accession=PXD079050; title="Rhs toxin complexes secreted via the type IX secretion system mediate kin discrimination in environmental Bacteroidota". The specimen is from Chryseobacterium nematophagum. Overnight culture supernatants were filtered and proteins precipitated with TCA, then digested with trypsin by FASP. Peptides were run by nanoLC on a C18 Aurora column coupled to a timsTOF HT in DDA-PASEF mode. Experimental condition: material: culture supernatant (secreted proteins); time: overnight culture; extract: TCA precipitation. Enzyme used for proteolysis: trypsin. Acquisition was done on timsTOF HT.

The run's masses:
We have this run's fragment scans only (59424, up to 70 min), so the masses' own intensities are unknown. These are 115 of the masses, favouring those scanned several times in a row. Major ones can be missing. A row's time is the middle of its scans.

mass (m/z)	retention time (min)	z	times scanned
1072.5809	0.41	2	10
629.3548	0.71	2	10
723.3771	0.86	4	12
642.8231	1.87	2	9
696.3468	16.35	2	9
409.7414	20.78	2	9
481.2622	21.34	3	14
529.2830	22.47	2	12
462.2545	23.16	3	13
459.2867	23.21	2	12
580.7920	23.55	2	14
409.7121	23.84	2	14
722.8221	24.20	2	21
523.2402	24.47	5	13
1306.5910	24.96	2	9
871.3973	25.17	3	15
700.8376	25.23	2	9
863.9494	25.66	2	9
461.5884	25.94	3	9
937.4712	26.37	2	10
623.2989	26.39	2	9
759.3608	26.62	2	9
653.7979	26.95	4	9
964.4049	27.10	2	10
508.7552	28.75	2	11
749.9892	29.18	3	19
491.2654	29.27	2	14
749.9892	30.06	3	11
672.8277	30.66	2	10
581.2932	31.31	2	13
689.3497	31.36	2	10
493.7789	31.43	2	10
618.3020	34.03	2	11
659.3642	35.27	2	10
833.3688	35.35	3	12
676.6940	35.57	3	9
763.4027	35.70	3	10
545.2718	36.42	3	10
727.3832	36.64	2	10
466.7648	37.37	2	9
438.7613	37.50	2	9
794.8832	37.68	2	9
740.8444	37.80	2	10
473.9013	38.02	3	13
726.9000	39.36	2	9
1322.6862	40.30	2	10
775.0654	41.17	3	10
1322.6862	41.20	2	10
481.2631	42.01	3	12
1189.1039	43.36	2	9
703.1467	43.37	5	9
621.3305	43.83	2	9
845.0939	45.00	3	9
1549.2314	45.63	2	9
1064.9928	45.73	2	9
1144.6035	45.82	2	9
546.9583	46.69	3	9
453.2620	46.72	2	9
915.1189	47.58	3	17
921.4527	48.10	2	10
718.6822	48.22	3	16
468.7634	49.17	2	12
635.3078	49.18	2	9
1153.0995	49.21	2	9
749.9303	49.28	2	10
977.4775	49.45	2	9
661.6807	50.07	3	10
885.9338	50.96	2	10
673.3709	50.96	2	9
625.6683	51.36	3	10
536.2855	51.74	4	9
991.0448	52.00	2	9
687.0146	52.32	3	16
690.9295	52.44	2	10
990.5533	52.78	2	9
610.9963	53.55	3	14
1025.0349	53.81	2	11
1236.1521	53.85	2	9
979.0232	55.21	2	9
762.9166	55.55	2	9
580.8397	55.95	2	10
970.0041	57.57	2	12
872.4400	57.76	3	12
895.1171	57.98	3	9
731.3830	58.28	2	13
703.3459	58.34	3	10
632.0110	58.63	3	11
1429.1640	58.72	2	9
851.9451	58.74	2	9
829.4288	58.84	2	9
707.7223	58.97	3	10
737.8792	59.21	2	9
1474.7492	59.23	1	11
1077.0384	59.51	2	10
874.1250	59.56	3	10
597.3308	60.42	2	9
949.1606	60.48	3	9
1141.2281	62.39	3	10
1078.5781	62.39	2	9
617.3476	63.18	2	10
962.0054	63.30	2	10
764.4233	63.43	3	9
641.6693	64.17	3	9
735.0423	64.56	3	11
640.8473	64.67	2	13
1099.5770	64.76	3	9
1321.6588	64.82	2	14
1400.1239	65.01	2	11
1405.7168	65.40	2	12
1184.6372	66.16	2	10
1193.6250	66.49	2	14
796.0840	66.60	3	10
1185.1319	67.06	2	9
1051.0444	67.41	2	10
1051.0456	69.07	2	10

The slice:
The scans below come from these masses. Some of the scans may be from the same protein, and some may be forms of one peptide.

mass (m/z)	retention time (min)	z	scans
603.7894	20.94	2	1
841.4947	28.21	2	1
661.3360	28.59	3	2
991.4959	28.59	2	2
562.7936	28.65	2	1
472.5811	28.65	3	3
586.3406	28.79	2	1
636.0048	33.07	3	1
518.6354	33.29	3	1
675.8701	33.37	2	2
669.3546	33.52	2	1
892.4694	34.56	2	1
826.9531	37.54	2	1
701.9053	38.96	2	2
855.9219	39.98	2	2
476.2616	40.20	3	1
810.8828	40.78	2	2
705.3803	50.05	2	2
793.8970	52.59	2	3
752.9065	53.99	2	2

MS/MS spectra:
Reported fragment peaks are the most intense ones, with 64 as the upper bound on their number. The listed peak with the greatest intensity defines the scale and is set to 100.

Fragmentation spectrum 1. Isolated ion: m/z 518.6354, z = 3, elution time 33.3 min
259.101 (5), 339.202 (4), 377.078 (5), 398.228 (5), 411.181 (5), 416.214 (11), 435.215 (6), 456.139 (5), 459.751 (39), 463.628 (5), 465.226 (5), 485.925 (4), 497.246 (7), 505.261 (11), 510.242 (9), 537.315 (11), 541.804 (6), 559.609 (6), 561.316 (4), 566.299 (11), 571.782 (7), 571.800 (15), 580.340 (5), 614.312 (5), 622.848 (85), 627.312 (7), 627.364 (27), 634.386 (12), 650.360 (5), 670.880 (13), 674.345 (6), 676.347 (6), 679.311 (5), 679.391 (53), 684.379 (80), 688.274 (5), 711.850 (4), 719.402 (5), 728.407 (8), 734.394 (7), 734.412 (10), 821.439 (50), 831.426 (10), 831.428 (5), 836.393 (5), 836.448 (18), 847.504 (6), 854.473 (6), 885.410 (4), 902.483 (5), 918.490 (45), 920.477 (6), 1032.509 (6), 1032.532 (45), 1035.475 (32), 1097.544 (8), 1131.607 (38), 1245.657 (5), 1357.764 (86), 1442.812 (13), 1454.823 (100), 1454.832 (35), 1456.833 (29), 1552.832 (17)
Candidates, best first:
- VPLIVNPHGGPQGIR [99%]
Peak annotations: y14 1454.823 | y13 1357.764 | y12++ 622.848 | y7 684.379 | y13++ 679.391 | y8 821.439 | y10 1032.532 | y9 918.490 | y9++ 459.751 | y11 1131.607 | y6 627.364 | y13-NH3++ 670.880 | y11++ 566.299 | y14-NH3++ 719.402

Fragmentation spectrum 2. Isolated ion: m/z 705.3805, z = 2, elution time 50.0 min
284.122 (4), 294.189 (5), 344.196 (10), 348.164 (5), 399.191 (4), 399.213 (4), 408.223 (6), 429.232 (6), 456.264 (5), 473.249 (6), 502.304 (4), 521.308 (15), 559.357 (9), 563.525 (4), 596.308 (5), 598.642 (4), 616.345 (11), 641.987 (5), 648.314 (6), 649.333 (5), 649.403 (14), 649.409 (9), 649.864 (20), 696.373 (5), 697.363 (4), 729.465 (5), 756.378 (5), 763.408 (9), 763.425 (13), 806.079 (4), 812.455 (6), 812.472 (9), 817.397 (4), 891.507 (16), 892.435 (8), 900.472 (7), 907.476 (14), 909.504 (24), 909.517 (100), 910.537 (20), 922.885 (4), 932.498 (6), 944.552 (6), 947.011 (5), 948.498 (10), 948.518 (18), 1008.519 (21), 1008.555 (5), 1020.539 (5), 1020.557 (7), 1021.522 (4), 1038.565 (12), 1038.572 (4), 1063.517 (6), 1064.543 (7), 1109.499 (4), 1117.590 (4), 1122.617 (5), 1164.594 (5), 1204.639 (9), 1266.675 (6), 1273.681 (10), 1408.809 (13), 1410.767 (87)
Candidates, best first:
- (pyro)-QIFEPYKINFK [99%]
Peak annotations: y7 909.517 | y10++ 649.864 | y4 521.308 | y5 649.403 | y8 1038.565 | PYKIN internal 616.345 | a3 344.196 | PYKINF internal 763.408 | y6 812.472 | y8-H2O 1020.557 | y3 408.223 | precursor-H2O++ 696.373 | y8-NH3 1021.522 | PYKI internal 502.304

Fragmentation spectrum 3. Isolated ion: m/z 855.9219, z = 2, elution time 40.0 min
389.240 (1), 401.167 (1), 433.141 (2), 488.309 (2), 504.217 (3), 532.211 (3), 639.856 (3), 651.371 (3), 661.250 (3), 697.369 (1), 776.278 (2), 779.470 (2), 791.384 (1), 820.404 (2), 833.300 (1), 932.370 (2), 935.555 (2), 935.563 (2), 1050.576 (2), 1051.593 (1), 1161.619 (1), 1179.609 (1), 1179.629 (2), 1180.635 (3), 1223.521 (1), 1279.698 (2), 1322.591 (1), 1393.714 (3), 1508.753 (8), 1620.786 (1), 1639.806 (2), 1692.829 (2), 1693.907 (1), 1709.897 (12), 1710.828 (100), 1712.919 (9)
Candidates, best first:
- AMDDVEDGVKYVIEK [99%]
Peak annotations: precursor 1710.828 | y13 1508.753 | y10 13C 1180.635 | b6 661.250 | a5 504.217 | y11++ 639.856 | y5 651.371 | b5 532.211 | y12 1393.714 | y10 1179.629 | b7 776.278 | y14 1639.806 | b4 433.141 | y8 935.555 | y9 1050.576 | y6 779.470 | y4 488.309 | y14++ 820.404 | b9 932.370 | b8 833.300 | b12 1322.591 | VEDG internal 401.167 | y3 389.240 | b11 1223.521 | y12++ 697.369 | y10-H2O 1161.619

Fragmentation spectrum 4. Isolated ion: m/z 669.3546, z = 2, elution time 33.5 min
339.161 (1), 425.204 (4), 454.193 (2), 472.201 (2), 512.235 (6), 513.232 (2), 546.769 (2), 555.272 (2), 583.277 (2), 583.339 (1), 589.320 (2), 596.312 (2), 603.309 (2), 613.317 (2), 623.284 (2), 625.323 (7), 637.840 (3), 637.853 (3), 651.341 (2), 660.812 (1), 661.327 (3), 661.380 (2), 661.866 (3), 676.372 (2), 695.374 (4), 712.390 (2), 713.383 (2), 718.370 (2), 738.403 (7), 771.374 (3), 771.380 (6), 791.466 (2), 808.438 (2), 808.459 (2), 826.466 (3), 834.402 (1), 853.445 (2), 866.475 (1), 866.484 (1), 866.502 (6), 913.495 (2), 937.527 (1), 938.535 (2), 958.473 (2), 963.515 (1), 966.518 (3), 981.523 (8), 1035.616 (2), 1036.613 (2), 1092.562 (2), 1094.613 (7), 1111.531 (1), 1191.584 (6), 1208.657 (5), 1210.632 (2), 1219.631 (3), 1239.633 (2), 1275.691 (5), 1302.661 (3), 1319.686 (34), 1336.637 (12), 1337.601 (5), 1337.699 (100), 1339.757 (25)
Candidates, best first:
- ENLDKLISYDK [99%]
Peak annotations: precursor 1337.699 | y8 981.523 | y5 625.323 | y6 738.403 | y9 1094.613 | y4 512.235 | y7 866.502 | b10 1191.584 | y10 1208.657 | y3 425.204 | b6-H2O 695.374 | b7 826.466 | b7-H2O 808.459 | y10-NH3++ 596.312 | b5-NH3 583.277 | b4-H2O 454.193 | b6 713.383 | b4 472.201 | b8 913.495 | y8-H2O 963.515 | b3-H2O 339.161

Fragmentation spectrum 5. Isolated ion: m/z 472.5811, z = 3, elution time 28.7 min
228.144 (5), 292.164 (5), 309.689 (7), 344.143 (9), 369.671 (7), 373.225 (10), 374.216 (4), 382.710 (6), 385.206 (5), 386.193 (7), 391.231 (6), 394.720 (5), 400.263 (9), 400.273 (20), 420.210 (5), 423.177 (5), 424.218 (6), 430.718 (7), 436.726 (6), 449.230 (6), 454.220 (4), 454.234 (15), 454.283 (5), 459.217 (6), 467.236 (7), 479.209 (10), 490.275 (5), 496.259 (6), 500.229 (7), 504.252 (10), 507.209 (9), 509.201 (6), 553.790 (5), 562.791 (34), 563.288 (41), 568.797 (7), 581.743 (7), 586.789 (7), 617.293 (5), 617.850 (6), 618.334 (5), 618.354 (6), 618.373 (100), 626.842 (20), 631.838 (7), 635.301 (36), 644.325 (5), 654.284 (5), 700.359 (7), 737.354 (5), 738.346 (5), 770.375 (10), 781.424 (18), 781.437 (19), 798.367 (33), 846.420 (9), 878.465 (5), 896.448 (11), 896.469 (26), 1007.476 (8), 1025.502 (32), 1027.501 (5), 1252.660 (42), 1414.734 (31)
Candidates, best first:
- YKVEDYFARPK [99%]
Peak annotations: y5 618.373 | y10 1252.660 | y9++ 13C 563.288 | b5 635.301 | y9++ 562.791 | b6 798.367 | y8 1025.502 | y7 896.469 | y10++ 626.842 | y6 781.437 | a6 770.375 | b3-H2O 373.225 | y8-H2O++ 504.252 | VEDY internal 507.209 | VED internal 344.143 | y3 400.263 | y8-H2O 1007.476 | b9++ 586.789 | b8-NH3++ 500.229 | y5++ 309.689 | b3 391.231 | y6-NH3++ 382.710 | y10-NH3++ 618.334 | y9-H2O++ 553.790 | y7-H2O 878.465 | b2 292.164 | AR internal 228.144 | y4-NH3 454.283 | b5-H2O 617.293

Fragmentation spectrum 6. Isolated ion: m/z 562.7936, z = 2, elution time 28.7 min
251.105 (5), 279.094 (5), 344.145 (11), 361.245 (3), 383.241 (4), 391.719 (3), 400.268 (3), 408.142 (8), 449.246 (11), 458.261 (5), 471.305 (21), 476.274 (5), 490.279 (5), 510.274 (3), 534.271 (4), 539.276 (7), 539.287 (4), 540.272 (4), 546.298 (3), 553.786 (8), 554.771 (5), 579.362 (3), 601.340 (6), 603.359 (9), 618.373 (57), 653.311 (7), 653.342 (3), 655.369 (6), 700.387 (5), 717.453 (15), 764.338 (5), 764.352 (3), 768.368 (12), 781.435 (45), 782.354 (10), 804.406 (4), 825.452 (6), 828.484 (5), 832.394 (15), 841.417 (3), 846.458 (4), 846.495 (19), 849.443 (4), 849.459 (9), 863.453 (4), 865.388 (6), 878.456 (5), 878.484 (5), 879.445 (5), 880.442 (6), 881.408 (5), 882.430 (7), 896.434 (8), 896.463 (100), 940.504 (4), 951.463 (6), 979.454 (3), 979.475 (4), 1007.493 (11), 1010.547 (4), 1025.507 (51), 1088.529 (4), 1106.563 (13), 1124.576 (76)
Against scan 5, this peptide measures about 291.15 Da lighter. The peaks in common include scan 5's y3, y5, y6, y7 and y8. Shifted by that mass: that scan's b5 to 344.145 (b3 here).
Candidates, best first:
- VEDYFARPK [99%]
Peak annotations: y7 896.463 | precursor 1124.576 | y5 618.373 | y8 1025.507 | y6 781.435 | y4 471.305 | y8-H2O 1007.493 | b3 344.145 | EDY internal 408.142 | precursor-H2O++ 553.786 | y5-NH3 601.340 | b7 881.408 | y7-NH3 879.445 | y7-H2O 878.456 | y3-NH3 383.241 | y3 400.268

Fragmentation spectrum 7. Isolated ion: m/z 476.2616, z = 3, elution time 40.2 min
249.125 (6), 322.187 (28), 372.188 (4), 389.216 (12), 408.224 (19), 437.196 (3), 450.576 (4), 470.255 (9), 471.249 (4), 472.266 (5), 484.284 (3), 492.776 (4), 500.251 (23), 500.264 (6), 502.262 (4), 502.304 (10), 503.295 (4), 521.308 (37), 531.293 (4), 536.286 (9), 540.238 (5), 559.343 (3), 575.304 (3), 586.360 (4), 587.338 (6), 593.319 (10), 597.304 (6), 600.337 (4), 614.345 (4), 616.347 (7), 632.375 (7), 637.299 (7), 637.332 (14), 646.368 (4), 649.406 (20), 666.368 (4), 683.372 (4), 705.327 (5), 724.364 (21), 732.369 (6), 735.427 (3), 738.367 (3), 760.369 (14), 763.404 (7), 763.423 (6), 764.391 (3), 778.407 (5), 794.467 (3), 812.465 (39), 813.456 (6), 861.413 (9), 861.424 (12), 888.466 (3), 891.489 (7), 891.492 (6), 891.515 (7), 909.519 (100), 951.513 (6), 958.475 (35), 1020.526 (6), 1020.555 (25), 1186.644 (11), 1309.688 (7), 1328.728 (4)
Compared with scan 2, this peptide measures about 17.02 Da heavier. Shared peaks include scan 2's y3, y4, y5, y6 and y7.
Candidates, best first:
- QIFEPYKINFK [99%]
Peak annotations: y7 909.519 | y6 812.465 | y4 521.308 | y8-H2O 1020.555 | b4-H2O 500.251 | y5 649.406 | y3 408.224 | b6-H2O 760.369 | b3 389.216 | PYKI internal 502.304 | y9++ 593.319 | precursor-H2O+++ 470.255 | y5-NH3 632.375 | PYKIN internal 616.347 | b5-H2O 597.304 | b3-NH3 372.188 | y4-H2O 503.295 | b7-H2O 888.466

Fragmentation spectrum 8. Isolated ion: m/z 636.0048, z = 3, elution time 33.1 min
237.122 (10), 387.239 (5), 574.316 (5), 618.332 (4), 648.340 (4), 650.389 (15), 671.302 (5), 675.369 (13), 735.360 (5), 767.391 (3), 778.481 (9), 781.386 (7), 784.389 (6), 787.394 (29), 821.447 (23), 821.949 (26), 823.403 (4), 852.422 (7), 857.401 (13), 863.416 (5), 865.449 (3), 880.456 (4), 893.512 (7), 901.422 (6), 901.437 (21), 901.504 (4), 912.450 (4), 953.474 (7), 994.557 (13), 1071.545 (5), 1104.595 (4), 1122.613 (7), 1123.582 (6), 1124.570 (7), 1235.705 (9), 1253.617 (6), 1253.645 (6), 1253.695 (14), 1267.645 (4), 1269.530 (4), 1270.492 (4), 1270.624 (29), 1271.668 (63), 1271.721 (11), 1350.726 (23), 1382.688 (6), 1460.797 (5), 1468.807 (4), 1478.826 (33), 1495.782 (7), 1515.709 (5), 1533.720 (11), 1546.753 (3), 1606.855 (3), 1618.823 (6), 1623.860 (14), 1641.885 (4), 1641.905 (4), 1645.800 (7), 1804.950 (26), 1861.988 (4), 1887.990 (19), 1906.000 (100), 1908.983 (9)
Candidates, best first:
- TYYKDLQTDKYNLLK [99%]
Peak annotations: precursor 1906.000 | y12 1478.826 | y14 1804.950 | y13++ 13C 821.949 | y13++ 821.447 | y11 1350.726 | y5 650.389 | y13-H2O 1623.860 | y8 994.557 | b12 1533.720 | a2 237.122 | y10 1235.705 | y6 778.481 | y9 1122.613 | y7 893.512 | b6 784.389 | b12-H2O 1515.709 | y12-H2O 1460.797 | b5 671.302 | b7 912.450 | y13 1641.885 | y9-H2O 1104.595 | b14++ 880.456
Likely co-fragmented peptide: FGITAGGNYSGVK/2 at m/z 635.82, with y8 781.386 | y9 852.422 | y10 953.474 | y12 1123.582

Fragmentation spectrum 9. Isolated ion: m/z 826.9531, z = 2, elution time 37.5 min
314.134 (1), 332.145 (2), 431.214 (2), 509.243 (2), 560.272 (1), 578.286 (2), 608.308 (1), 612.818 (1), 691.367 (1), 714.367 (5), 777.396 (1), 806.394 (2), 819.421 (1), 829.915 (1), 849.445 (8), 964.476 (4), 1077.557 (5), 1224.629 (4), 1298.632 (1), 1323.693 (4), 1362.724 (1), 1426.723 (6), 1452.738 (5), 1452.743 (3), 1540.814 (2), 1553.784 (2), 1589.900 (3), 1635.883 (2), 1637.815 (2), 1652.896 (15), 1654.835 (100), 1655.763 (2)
Candidates, best first:
- LIKDTDFVIVTM(ox)NK [90%]
Peak annotations: precursor 1652.896 | y12 1426.723 | y4 509.243 | y12-CH4SO 1362.724 | y11 1298.632 | y5 608.308
Likely co-fragmented peptide: TTEVFLDPNKFSEK/2 at m/z 827.92, with b3 332.145 | b4 431.214 | b5 578.286 | b6 691.367 | b7 806.394 | y7 849.445 | y8 964.476 | y9 1077.557 | y10 1224.629 | y11 1323.693 | y12 1452.738 | y13 1553.784

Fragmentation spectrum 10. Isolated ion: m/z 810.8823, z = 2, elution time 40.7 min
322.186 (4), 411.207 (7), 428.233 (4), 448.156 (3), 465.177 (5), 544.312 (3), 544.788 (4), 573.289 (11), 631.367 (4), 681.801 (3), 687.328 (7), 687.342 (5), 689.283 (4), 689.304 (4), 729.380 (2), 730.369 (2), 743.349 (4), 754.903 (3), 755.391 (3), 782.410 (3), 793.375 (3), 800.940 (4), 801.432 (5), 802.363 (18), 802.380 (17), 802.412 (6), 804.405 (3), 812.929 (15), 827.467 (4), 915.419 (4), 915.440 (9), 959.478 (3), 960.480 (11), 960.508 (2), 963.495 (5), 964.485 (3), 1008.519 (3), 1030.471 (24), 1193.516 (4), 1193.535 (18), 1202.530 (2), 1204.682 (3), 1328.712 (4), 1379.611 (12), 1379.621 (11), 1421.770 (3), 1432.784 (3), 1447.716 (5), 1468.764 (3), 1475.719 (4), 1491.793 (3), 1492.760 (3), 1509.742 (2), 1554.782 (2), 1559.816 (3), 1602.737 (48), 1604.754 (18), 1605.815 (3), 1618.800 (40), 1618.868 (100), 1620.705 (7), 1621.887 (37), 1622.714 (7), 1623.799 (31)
Candidates, best first:
- QIWYDLDNPEEAK [99%]
Peak annotations: y9 1030.471 | y7 802.363 | y10 1193.535 | b6-NH3 802.380 | y11 1379.611 | y5 573.289 | y8 915.440 | y6 687.328 | b3-NH3 411.207 | WYD internal 465.177 | b3 428.233 | b5-NH3 689.283 | y11-NH3++ 681.801

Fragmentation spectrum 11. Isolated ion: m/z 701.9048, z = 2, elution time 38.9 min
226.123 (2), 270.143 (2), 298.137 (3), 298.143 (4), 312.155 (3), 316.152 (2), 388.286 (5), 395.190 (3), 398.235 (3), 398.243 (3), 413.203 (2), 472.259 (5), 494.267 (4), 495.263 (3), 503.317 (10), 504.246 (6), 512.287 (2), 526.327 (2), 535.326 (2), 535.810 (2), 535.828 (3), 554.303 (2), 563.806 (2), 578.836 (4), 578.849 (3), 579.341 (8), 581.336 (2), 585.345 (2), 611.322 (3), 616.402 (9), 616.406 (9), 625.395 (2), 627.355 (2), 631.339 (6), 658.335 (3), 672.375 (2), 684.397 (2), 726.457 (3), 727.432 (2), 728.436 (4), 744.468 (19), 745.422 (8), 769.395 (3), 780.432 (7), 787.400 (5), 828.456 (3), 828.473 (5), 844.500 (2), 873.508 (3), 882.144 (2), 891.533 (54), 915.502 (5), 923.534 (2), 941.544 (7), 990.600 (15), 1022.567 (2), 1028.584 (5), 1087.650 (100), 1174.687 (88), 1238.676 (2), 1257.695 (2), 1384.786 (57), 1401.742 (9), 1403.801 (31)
Candidates, best first:
- EVSPVFQIDKIK [99%]
Peak annotations: y9 1087.650 | y10 1174.687 | y7 891.533 | y6 744.468 | y8 990.600 | y4 503.317 | y5 616.402 | y10-NH3++ 579.341 | FQID internal 504.246 | PVFQ internal 472.259 | y3 388.286 | b7 787.400 | b5-H2O 494.267 | y10-H2O++ 578.836 | b4-H2O 395.190 | y7-H2O 873.508 | b3-H2O 298.137 | b7-H2O 769.395 | y6-H2O 726.457 | b3 316.152 | y6-NH3 727.432 | b4 413.203 | PVFQI internal 585.345 | b11-H2O 1238.676 | y9-NH3++ 535.810 | y9-H2O++ 535.326

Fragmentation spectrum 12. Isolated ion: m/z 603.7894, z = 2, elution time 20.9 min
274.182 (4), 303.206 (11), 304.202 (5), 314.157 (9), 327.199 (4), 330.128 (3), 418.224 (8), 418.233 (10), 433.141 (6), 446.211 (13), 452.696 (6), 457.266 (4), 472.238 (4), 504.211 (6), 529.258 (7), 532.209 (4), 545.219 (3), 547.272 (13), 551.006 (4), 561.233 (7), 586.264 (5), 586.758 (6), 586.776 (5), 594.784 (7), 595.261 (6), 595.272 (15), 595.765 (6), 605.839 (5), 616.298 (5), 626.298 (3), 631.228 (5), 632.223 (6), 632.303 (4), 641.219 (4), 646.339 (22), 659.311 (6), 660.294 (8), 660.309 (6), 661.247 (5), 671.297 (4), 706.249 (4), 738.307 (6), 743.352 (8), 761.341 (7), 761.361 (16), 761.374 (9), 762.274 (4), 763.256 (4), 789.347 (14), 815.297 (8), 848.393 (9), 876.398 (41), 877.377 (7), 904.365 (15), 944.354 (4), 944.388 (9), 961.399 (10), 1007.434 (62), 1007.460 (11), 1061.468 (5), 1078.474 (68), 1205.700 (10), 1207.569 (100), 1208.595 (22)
Candidates, best first:
- KAMDDVEDGVK [99%]
Peak annotations: y10 1078.474 | y9 1007.434 | y8 876.398 | y6 646.339 | y7 761.361 | precursor-NH3++ 595.272 | b8 904.365 | b7 789.347 | y5 547.272 | b4 446.211 | y3 303.206 | b9 961.399 | y4 418.233 | b3-NH3 314.157 | y7-H2O 743.352 | b5 561.233 | y5-H2O 529.258 | precursor-H2O++ 594.784 | b6 660.309 | AMDD internal 433.141 | b8++ 452.696 | y9++ 504.211 | b9-NH3 944.354 | DDV internal 330.128

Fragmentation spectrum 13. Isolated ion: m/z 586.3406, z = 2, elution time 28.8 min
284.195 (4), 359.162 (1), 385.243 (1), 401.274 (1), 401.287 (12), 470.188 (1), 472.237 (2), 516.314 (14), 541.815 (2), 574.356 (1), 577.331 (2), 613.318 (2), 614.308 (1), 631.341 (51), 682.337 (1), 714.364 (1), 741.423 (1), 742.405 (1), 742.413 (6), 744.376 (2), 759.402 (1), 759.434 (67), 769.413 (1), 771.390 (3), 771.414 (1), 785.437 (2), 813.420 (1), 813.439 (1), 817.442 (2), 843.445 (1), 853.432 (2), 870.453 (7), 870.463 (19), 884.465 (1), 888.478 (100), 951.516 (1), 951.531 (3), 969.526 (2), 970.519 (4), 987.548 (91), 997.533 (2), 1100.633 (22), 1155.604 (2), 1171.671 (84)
Candidates, best first:
- ALVEKDDLIR [99%]
Peak annotations: y7 888.478 | y8 987.548 | precursor 1171.671 | y6 759.434 | y5 631.341 | y9 1100.633 | y7-H2O 870.463 | y4 516.314 | y3 401.287 | y6-NH3 742.413 | y8-NH3 970.519 | b3 284.195 | b7 771.390 | VEKD internal 472.237 | y9-H2O++ 541.815 | precursor-H2O++ 577.331 | b8 884.465 | y6-H2O 741.423 | y5-NH3 614.308

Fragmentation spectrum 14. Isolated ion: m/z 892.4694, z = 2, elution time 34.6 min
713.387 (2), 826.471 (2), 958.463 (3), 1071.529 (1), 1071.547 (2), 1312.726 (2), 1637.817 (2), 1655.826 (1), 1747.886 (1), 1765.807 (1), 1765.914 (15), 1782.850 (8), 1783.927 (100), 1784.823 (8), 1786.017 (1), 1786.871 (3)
Relative to scan 4, the neutral mass is about 446.23 Da heavier. The peaks in common include scan 4's b6 and b7. Shifted by that mass: scan 4's b10 to 1637.817 (b14 here), y4 to 958.463 (y8 here), y5 to 1071.547 (y9 here), y7 to 1312.726 (y11 here).
Candidates, best first:
- ENLDKLISYDKGNFK [90%]
Peak annotations: precursor 1783.927 | y8 958.463 | y9 1071.547 | b7 826.471 | y11 1312.726 | b6 713.387 | b14 1637.817

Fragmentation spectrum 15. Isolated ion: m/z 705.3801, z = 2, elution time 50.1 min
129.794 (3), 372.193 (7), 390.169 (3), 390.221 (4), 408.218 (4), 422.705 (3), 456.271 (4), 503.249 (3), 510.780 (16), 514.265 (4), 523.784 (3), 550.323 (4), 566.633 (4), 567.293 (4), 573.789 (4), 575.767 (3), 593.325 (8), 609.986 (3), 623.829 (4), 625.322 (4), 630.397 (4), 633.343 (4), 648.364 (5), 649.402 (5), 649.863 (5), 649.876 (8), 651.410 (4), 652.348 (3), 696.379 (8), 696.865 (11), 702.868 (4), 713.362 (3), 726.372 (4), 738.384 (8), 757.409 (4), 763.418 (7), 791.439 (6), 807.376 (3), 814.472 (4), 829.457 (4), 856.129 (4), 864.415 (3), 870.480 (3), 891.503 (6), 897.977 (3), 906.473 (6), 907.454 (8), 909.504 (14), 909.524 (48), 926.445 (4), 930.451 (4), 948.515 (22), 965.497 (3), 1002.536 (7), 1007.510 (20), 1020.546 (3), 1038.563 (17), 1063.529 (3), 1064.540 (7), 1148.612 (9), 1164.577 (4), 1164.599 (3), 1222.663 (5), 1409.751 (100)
The same precursor as scan 2 and at about the same time. Shared peaks include scan 2's y3, y5, y7, y8 and y10++.
Candidates, best first:
- (pyro)-QIFEPYKINFK [99%]
Peak annotations: precursor 1409.751 | y7 909.524 | y8 1038.563 | y8-H2O++ 510.780 | precursor-NH3++ 696.865 | y9++ 593.325 | precursor-H2O++ 696.379 | b8 1002.536 | b3 372.193 | PYKINF internal 763.418 | y5 649.402 | y10++ 649.863 | y3 408.218 | EPY internal 390.169 | y8-H2O 1020.546

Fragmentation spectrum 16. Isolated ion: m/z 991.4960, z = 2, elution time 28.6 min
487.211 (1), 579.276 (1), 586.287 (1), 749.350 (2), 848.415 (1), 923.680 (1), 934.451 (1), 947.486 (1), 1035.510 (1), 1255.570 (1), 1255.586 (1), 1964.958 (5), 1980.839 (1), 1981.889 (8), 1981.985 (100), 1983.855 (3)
Candidates, best first:
- NKDEVYVVTNLDSDKSR [90%]
Peak annotations: precursor 1981.985 | b6 749.350 | b4 487.211 | b7 848.415 | y9 1035.510 | y8 934.451 | b5 586.287 | b8 947.486

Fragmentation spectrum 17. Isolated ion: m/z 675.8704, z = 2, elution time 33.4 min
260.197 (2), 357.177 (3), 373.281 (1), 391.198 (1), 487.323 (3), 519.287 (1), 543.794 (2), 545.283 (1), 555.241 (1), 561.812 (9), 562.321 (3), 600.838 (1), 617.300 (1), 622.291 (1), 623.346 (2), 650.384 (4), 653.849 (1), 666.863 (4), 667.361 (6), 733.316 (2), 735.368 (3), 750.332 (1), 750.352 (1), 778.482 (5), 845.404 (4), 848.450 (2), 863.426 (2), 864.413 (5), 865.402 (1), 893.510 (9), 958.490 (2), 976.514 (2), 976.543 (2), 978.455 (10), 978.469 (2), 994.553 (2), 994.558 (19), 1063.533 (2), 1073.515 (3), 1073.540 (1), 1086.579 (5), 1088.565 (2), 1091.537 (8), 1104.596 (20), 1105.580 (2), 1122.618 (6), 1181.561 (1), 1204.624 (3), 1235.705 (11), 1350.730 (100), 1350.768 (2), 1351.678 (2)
Against scan 8, this peptide measures about 555.27 Da lighter. Shared peaks include scan 8's y5, y6, y7, y8, y9 and y10. Shifted by that mass: that scan's b7 to 357.177 (b3 here), b12 to 978.455 (b8 here).
Candidates, best first:
- DLQTDKYNLLK [99%]
Peak annotations: precursor 1350.730 | y8 994.558 | y10 1235.705 | b8 978.455 | y9++ 561.812 | y7 893.510 | b9 1091.537 | y9 1122.618 | precursor-NH3++ 667.361 | y6 778.482 | b7 864.413 | precursor-H2O++ 666.863 | y5 650.384 | b10 1204.624 | b3 357.177 | y4 487.323 | y2 260.197 | y8-H2O 976.543 | b5-H2O 555.241 | YNL internal 391.198 | y3 373.281

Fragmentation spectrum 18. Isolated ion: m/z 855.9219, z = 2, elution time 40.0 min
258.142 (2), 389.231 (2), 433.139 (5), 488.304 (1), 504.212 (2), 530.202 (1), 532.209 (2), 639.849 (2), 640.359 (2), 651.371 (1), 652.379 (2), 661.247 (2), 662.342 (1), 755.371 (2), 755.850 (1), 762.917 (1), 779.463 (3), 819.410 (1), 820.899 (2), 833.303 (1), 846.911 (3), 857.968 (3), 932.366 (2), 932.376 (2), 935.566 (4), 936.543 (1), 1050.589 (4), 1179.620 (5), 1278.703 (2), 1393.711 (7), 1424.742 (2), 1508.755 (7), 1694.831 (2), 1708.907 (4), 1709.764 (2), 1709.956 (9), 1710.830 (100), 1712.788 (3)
Same precursor as scan 3 and at about the same time. Shared peaks include scan 3's y5, y6, y8, y9, y10, y11++, y12 and y13.
Candidates, best first:
- AMDDVEDGVKYVIEK [99%]
Peak annotations: precursor 1710.830 | y13 1508.755 | y12 1393.711 | y10 1179.620 | b4 433.139 | y8 935.566 | y9 1050.589 | y6 779.463 | precursor-H2O++ 846.911 | y11 1278.703 | a5 504.212 | y11++ 639.849 | b6 661.247 | b5 532.209 | y2-H2O 258.142 | b9 932.366 | y5 651.371 | y4 488.304 | b8 833.303

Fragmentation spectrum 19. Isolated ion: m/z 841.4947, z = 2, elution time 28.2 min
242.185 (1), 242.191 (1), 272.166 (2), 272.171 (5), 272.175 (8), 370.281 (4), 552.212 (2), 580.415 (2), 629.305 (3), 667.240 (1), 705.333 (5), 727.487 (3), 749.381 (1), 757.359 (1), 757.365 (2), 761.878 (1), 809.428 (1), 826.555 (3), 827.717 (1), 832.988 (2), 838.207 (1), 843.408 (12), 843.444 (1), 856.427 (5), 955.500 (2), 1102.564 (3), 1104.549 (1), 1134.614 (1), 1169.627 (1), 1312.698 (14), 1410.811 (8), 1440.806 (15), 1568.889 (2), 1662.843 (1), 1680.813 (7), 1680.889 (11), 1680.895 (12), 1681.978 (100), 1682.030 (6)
Candidates, best first:
- IKKPLFVVQGANDPR [99%]
Peak annotations: precursor 1681.978 | y13 1440.806 | y12 1312.698 | b13 1410.811 | y8 856.427 | y2 272.171 | b3 370.281 | y10 1102.564 | b7 826.555 | y6 629.305 | b6 727.487 | y9 955.500 | y14 1568.889 | b5 580.415 | b2 242.185 | y7 757.359

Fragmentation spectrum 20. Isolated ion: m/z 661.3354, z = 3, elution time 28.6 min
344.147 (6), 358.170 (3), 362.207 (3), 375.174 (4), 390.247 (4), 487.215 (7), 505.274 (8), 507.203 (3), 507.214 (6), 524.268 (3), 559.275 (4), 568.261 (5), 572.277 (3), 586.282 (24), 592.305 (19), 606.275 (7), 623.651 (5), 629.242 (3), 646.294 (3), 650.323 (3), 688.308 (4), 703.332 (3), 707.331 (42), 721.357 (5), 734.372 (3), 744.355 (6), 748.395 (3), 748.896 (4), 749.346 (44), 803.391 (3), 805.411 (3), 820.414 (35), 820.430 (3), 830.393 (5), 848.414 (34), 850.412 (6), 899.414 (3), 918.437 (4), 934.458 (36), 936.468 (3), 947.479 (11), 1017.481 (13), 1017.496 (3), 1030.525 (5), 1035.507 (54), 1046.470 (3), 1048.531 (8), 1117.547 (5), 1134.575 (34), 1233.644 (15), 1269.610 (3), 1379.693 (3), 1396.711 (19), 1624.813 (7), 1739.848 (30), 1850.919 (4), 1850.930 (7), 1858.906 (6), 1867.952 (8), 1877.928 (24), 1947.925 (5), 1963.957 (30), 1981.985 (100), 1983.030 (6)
The same neutral mass as scan 16, in a different charge state and at about the same time. Shared peaks include scan 16's b4, b5, b6, b7, b8, y8 and y9.
Candidates, best first:
- NKDEVYVVTNLDSDKSR [99%]
Peak annotations: precursor 1981.985 | y9 1035.507 | b6 749.346 | y6 707.331 | y8 934.458 | y7 820.414 | b7 848.414 | y10 1134.575 | y15 1739.848 | b5 586.282 | y12 1396.711 | y5 592.305 | y11 1233.644 | b8 947.479 | b9 1048.531 | y4 505.274 | y16 1867.952 | b4 487.215 | y14 1624.813 | DEV internal 344.147 | b9-H2O 1030.525 | y10-NH3 1117.547 | y3 390.247 | y13++ 13C 748.896 | y10-NH3++ 559.275 | y16-NH3 1850.919 | b6++ 375.174 | y12-NH3 1379.693 | y9-H2O 1017.496 | b3 358.170 | y7-NH3 803.391 | VYV internal 362.207 | y13++ 748.395

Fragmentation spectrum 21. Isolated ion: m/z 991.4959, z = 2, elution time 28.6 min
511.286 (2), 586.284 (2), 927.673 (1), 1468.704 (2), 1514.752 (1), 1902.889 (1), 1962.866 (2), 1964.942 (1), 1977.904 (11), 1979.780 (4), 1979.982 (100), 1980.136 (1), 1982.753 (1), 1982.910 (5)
Candidates, best first:
- NKDEVYVVTNLDSDKSR [60%]
Peak annotations: b5 586.284

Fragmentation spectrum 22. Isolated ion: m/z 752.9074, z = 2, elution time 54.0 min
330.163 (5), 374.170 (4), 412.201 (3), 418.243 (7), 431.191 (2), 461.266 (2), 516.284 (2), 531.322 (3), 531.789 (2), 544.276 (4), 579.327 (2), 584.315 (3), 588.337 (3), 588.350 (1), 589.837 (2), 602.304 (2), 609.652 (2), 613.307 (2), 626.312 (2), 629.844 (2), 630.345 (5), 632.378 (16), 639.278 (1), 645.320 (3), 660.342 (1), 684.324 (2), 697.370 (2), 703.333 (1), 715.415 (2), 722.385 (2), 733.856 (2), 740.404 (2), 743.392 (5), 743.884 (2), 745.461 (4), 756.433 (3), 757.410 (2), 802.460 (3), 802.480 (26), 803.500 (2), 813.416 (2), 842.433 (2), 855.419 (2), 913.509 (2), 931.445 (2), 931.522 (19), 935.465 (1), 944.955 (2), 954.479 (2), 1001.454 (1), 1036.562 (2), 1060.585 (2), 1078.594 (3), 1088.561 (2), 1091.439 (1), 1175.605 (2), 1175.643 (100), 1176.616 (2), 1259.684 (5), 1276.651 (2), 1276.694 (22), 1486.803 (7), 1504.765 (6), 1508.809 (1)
Candidates, best first:
- DLTPFEGITLGSVR [99%]
Peak annotations: y11 1175.643 | y8 802.480 | y12 1276.694 | y9 931.522 | y6 632.378 | y4 418.243 | y12-NH3 1259.684 | y12-NH3++ 630.345 | b3 330.163 | PFE internal 374.170 | PFEGI internal 544.276 | y7 745.461 | y10 1078.594 | y5 531.322 | y9-H2O 913.509 | y12-H2O++ 629.844 | PFEG internal 431.191 | y10-H2O 1060.585 | b8-H2O 855.419 | y11-H2O++ 579.327 | b6 703.333

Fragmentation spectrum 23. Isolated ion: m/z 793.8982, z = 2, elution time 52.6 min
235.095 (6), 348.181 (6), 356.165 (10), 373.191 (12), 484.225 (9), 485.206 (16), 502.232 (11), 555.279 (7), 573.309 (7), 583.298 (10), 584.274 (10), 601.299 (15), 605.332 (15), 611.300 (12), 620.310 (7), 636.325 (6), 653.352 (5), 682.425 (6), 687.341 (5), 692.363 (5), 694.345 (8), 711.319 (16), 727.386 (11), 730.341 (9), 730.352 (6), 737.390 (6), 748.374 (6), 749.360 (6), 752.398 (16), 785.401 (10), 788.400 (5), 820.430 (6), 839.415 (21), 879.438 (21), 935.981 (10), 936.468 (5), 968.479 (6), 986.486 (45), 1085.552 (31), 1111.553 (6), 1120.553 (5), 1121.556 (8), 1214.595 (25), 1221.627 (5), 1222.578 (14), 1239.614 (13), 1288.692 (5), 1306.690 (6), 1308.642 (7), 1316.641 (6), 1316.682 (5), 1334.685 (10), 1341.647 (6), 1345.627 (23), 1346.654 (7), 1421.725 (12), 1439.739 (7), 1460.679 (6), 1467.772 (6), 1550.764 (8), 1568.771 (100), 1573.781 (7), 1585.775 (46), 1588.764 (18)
Candidates, best first: no reliable match

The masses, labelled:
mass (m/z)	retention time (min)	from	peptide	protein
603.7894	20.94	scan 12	KAMDDVEDGVK	S9 family peptidase (A0A3M7L6X9)
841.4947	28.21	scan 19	IKKPLFVVQGANDPR	S9 family peptidase (A0A3M7L6X9)
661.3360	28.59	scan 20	NKDEVYVVTNLDSDKSR	S9 family peptidase (A0A3M7L6X9)
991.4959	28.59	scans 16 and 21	NKDEVYVVTNLDSDKSR	S9 family peptidase (A0A3M7L6X9)
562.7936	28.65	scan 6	VEDYFARPK	S9 family peptidase (A0A3M7L6X9)
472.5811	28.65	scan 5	YKVEDYFARPK	S9 family peptidase (A0A3M7L6X9)
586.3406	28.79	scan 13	ALVEKDDLIR	S9 family peptidase (A0A3M7L6X9)
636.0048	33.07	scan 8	TYYKDLQTDKYNLLK	S9 family peptidase (A0A3M7L6X9)
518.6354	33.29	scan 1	VPLIVNPHGGPQGIR	S9 family peptidase (A0A3M7L6X9)
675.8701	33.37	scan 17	DLQTDKYNLLK	S9 family peptidase (A0A3M7L6X9)
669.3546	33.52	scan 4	ENLDKLISYDK	S9 family peptidase (A0A3M7L6X9)
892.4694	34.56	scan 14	ENLDKLISYDKGNFK	S9 family peptidase (A0A3M7L6X9)
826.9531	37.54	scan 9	LIKDTDFVIVTM(ox)NK	S9 family peptidase (A0A3M7L6X9)
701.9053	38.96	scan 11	EVSPVFQIDKIK	S9 family peptidase (A0A3M7L6X9)
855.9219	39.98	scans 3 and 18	AMDDVEDGVKYVIEK	S9 family peptidase (A0A3M7L6X9)
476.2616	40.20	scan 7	QIFEPYKINFK	S9 family peptidase (A0A3M7L6X9)
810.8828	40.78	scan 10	QIWYDLDNPEEAK	S9 family peptidase (A0A3M7L6X9)
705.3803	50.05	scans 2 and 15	(pyro)-QIFEPYKINFK	S9 family peptidase (A0A3M7L6X9)
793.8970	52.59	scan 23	unlabelled	-
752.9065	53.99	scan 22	DLTPFEGITLGSVR	S9 family peptidase (A0A3M7L6X9)

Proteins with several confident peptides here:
- Scans 1, 2, 3, 4, 5, 6, 7, 8, 9, 10, 11, 12, 13, 14, 15, 16, 17, 18, 19, 20 and 22: 17 peptides of S9 family peptidase (D1632_12775, A0A3M7L6X9). These scans cover residues 41-66, 105-114, 150-177, 181-191, 233-247, 266-282, 436-450, 495-510, 573-585 and 589-613 of its 668 residues. Scan 21 may belong here too.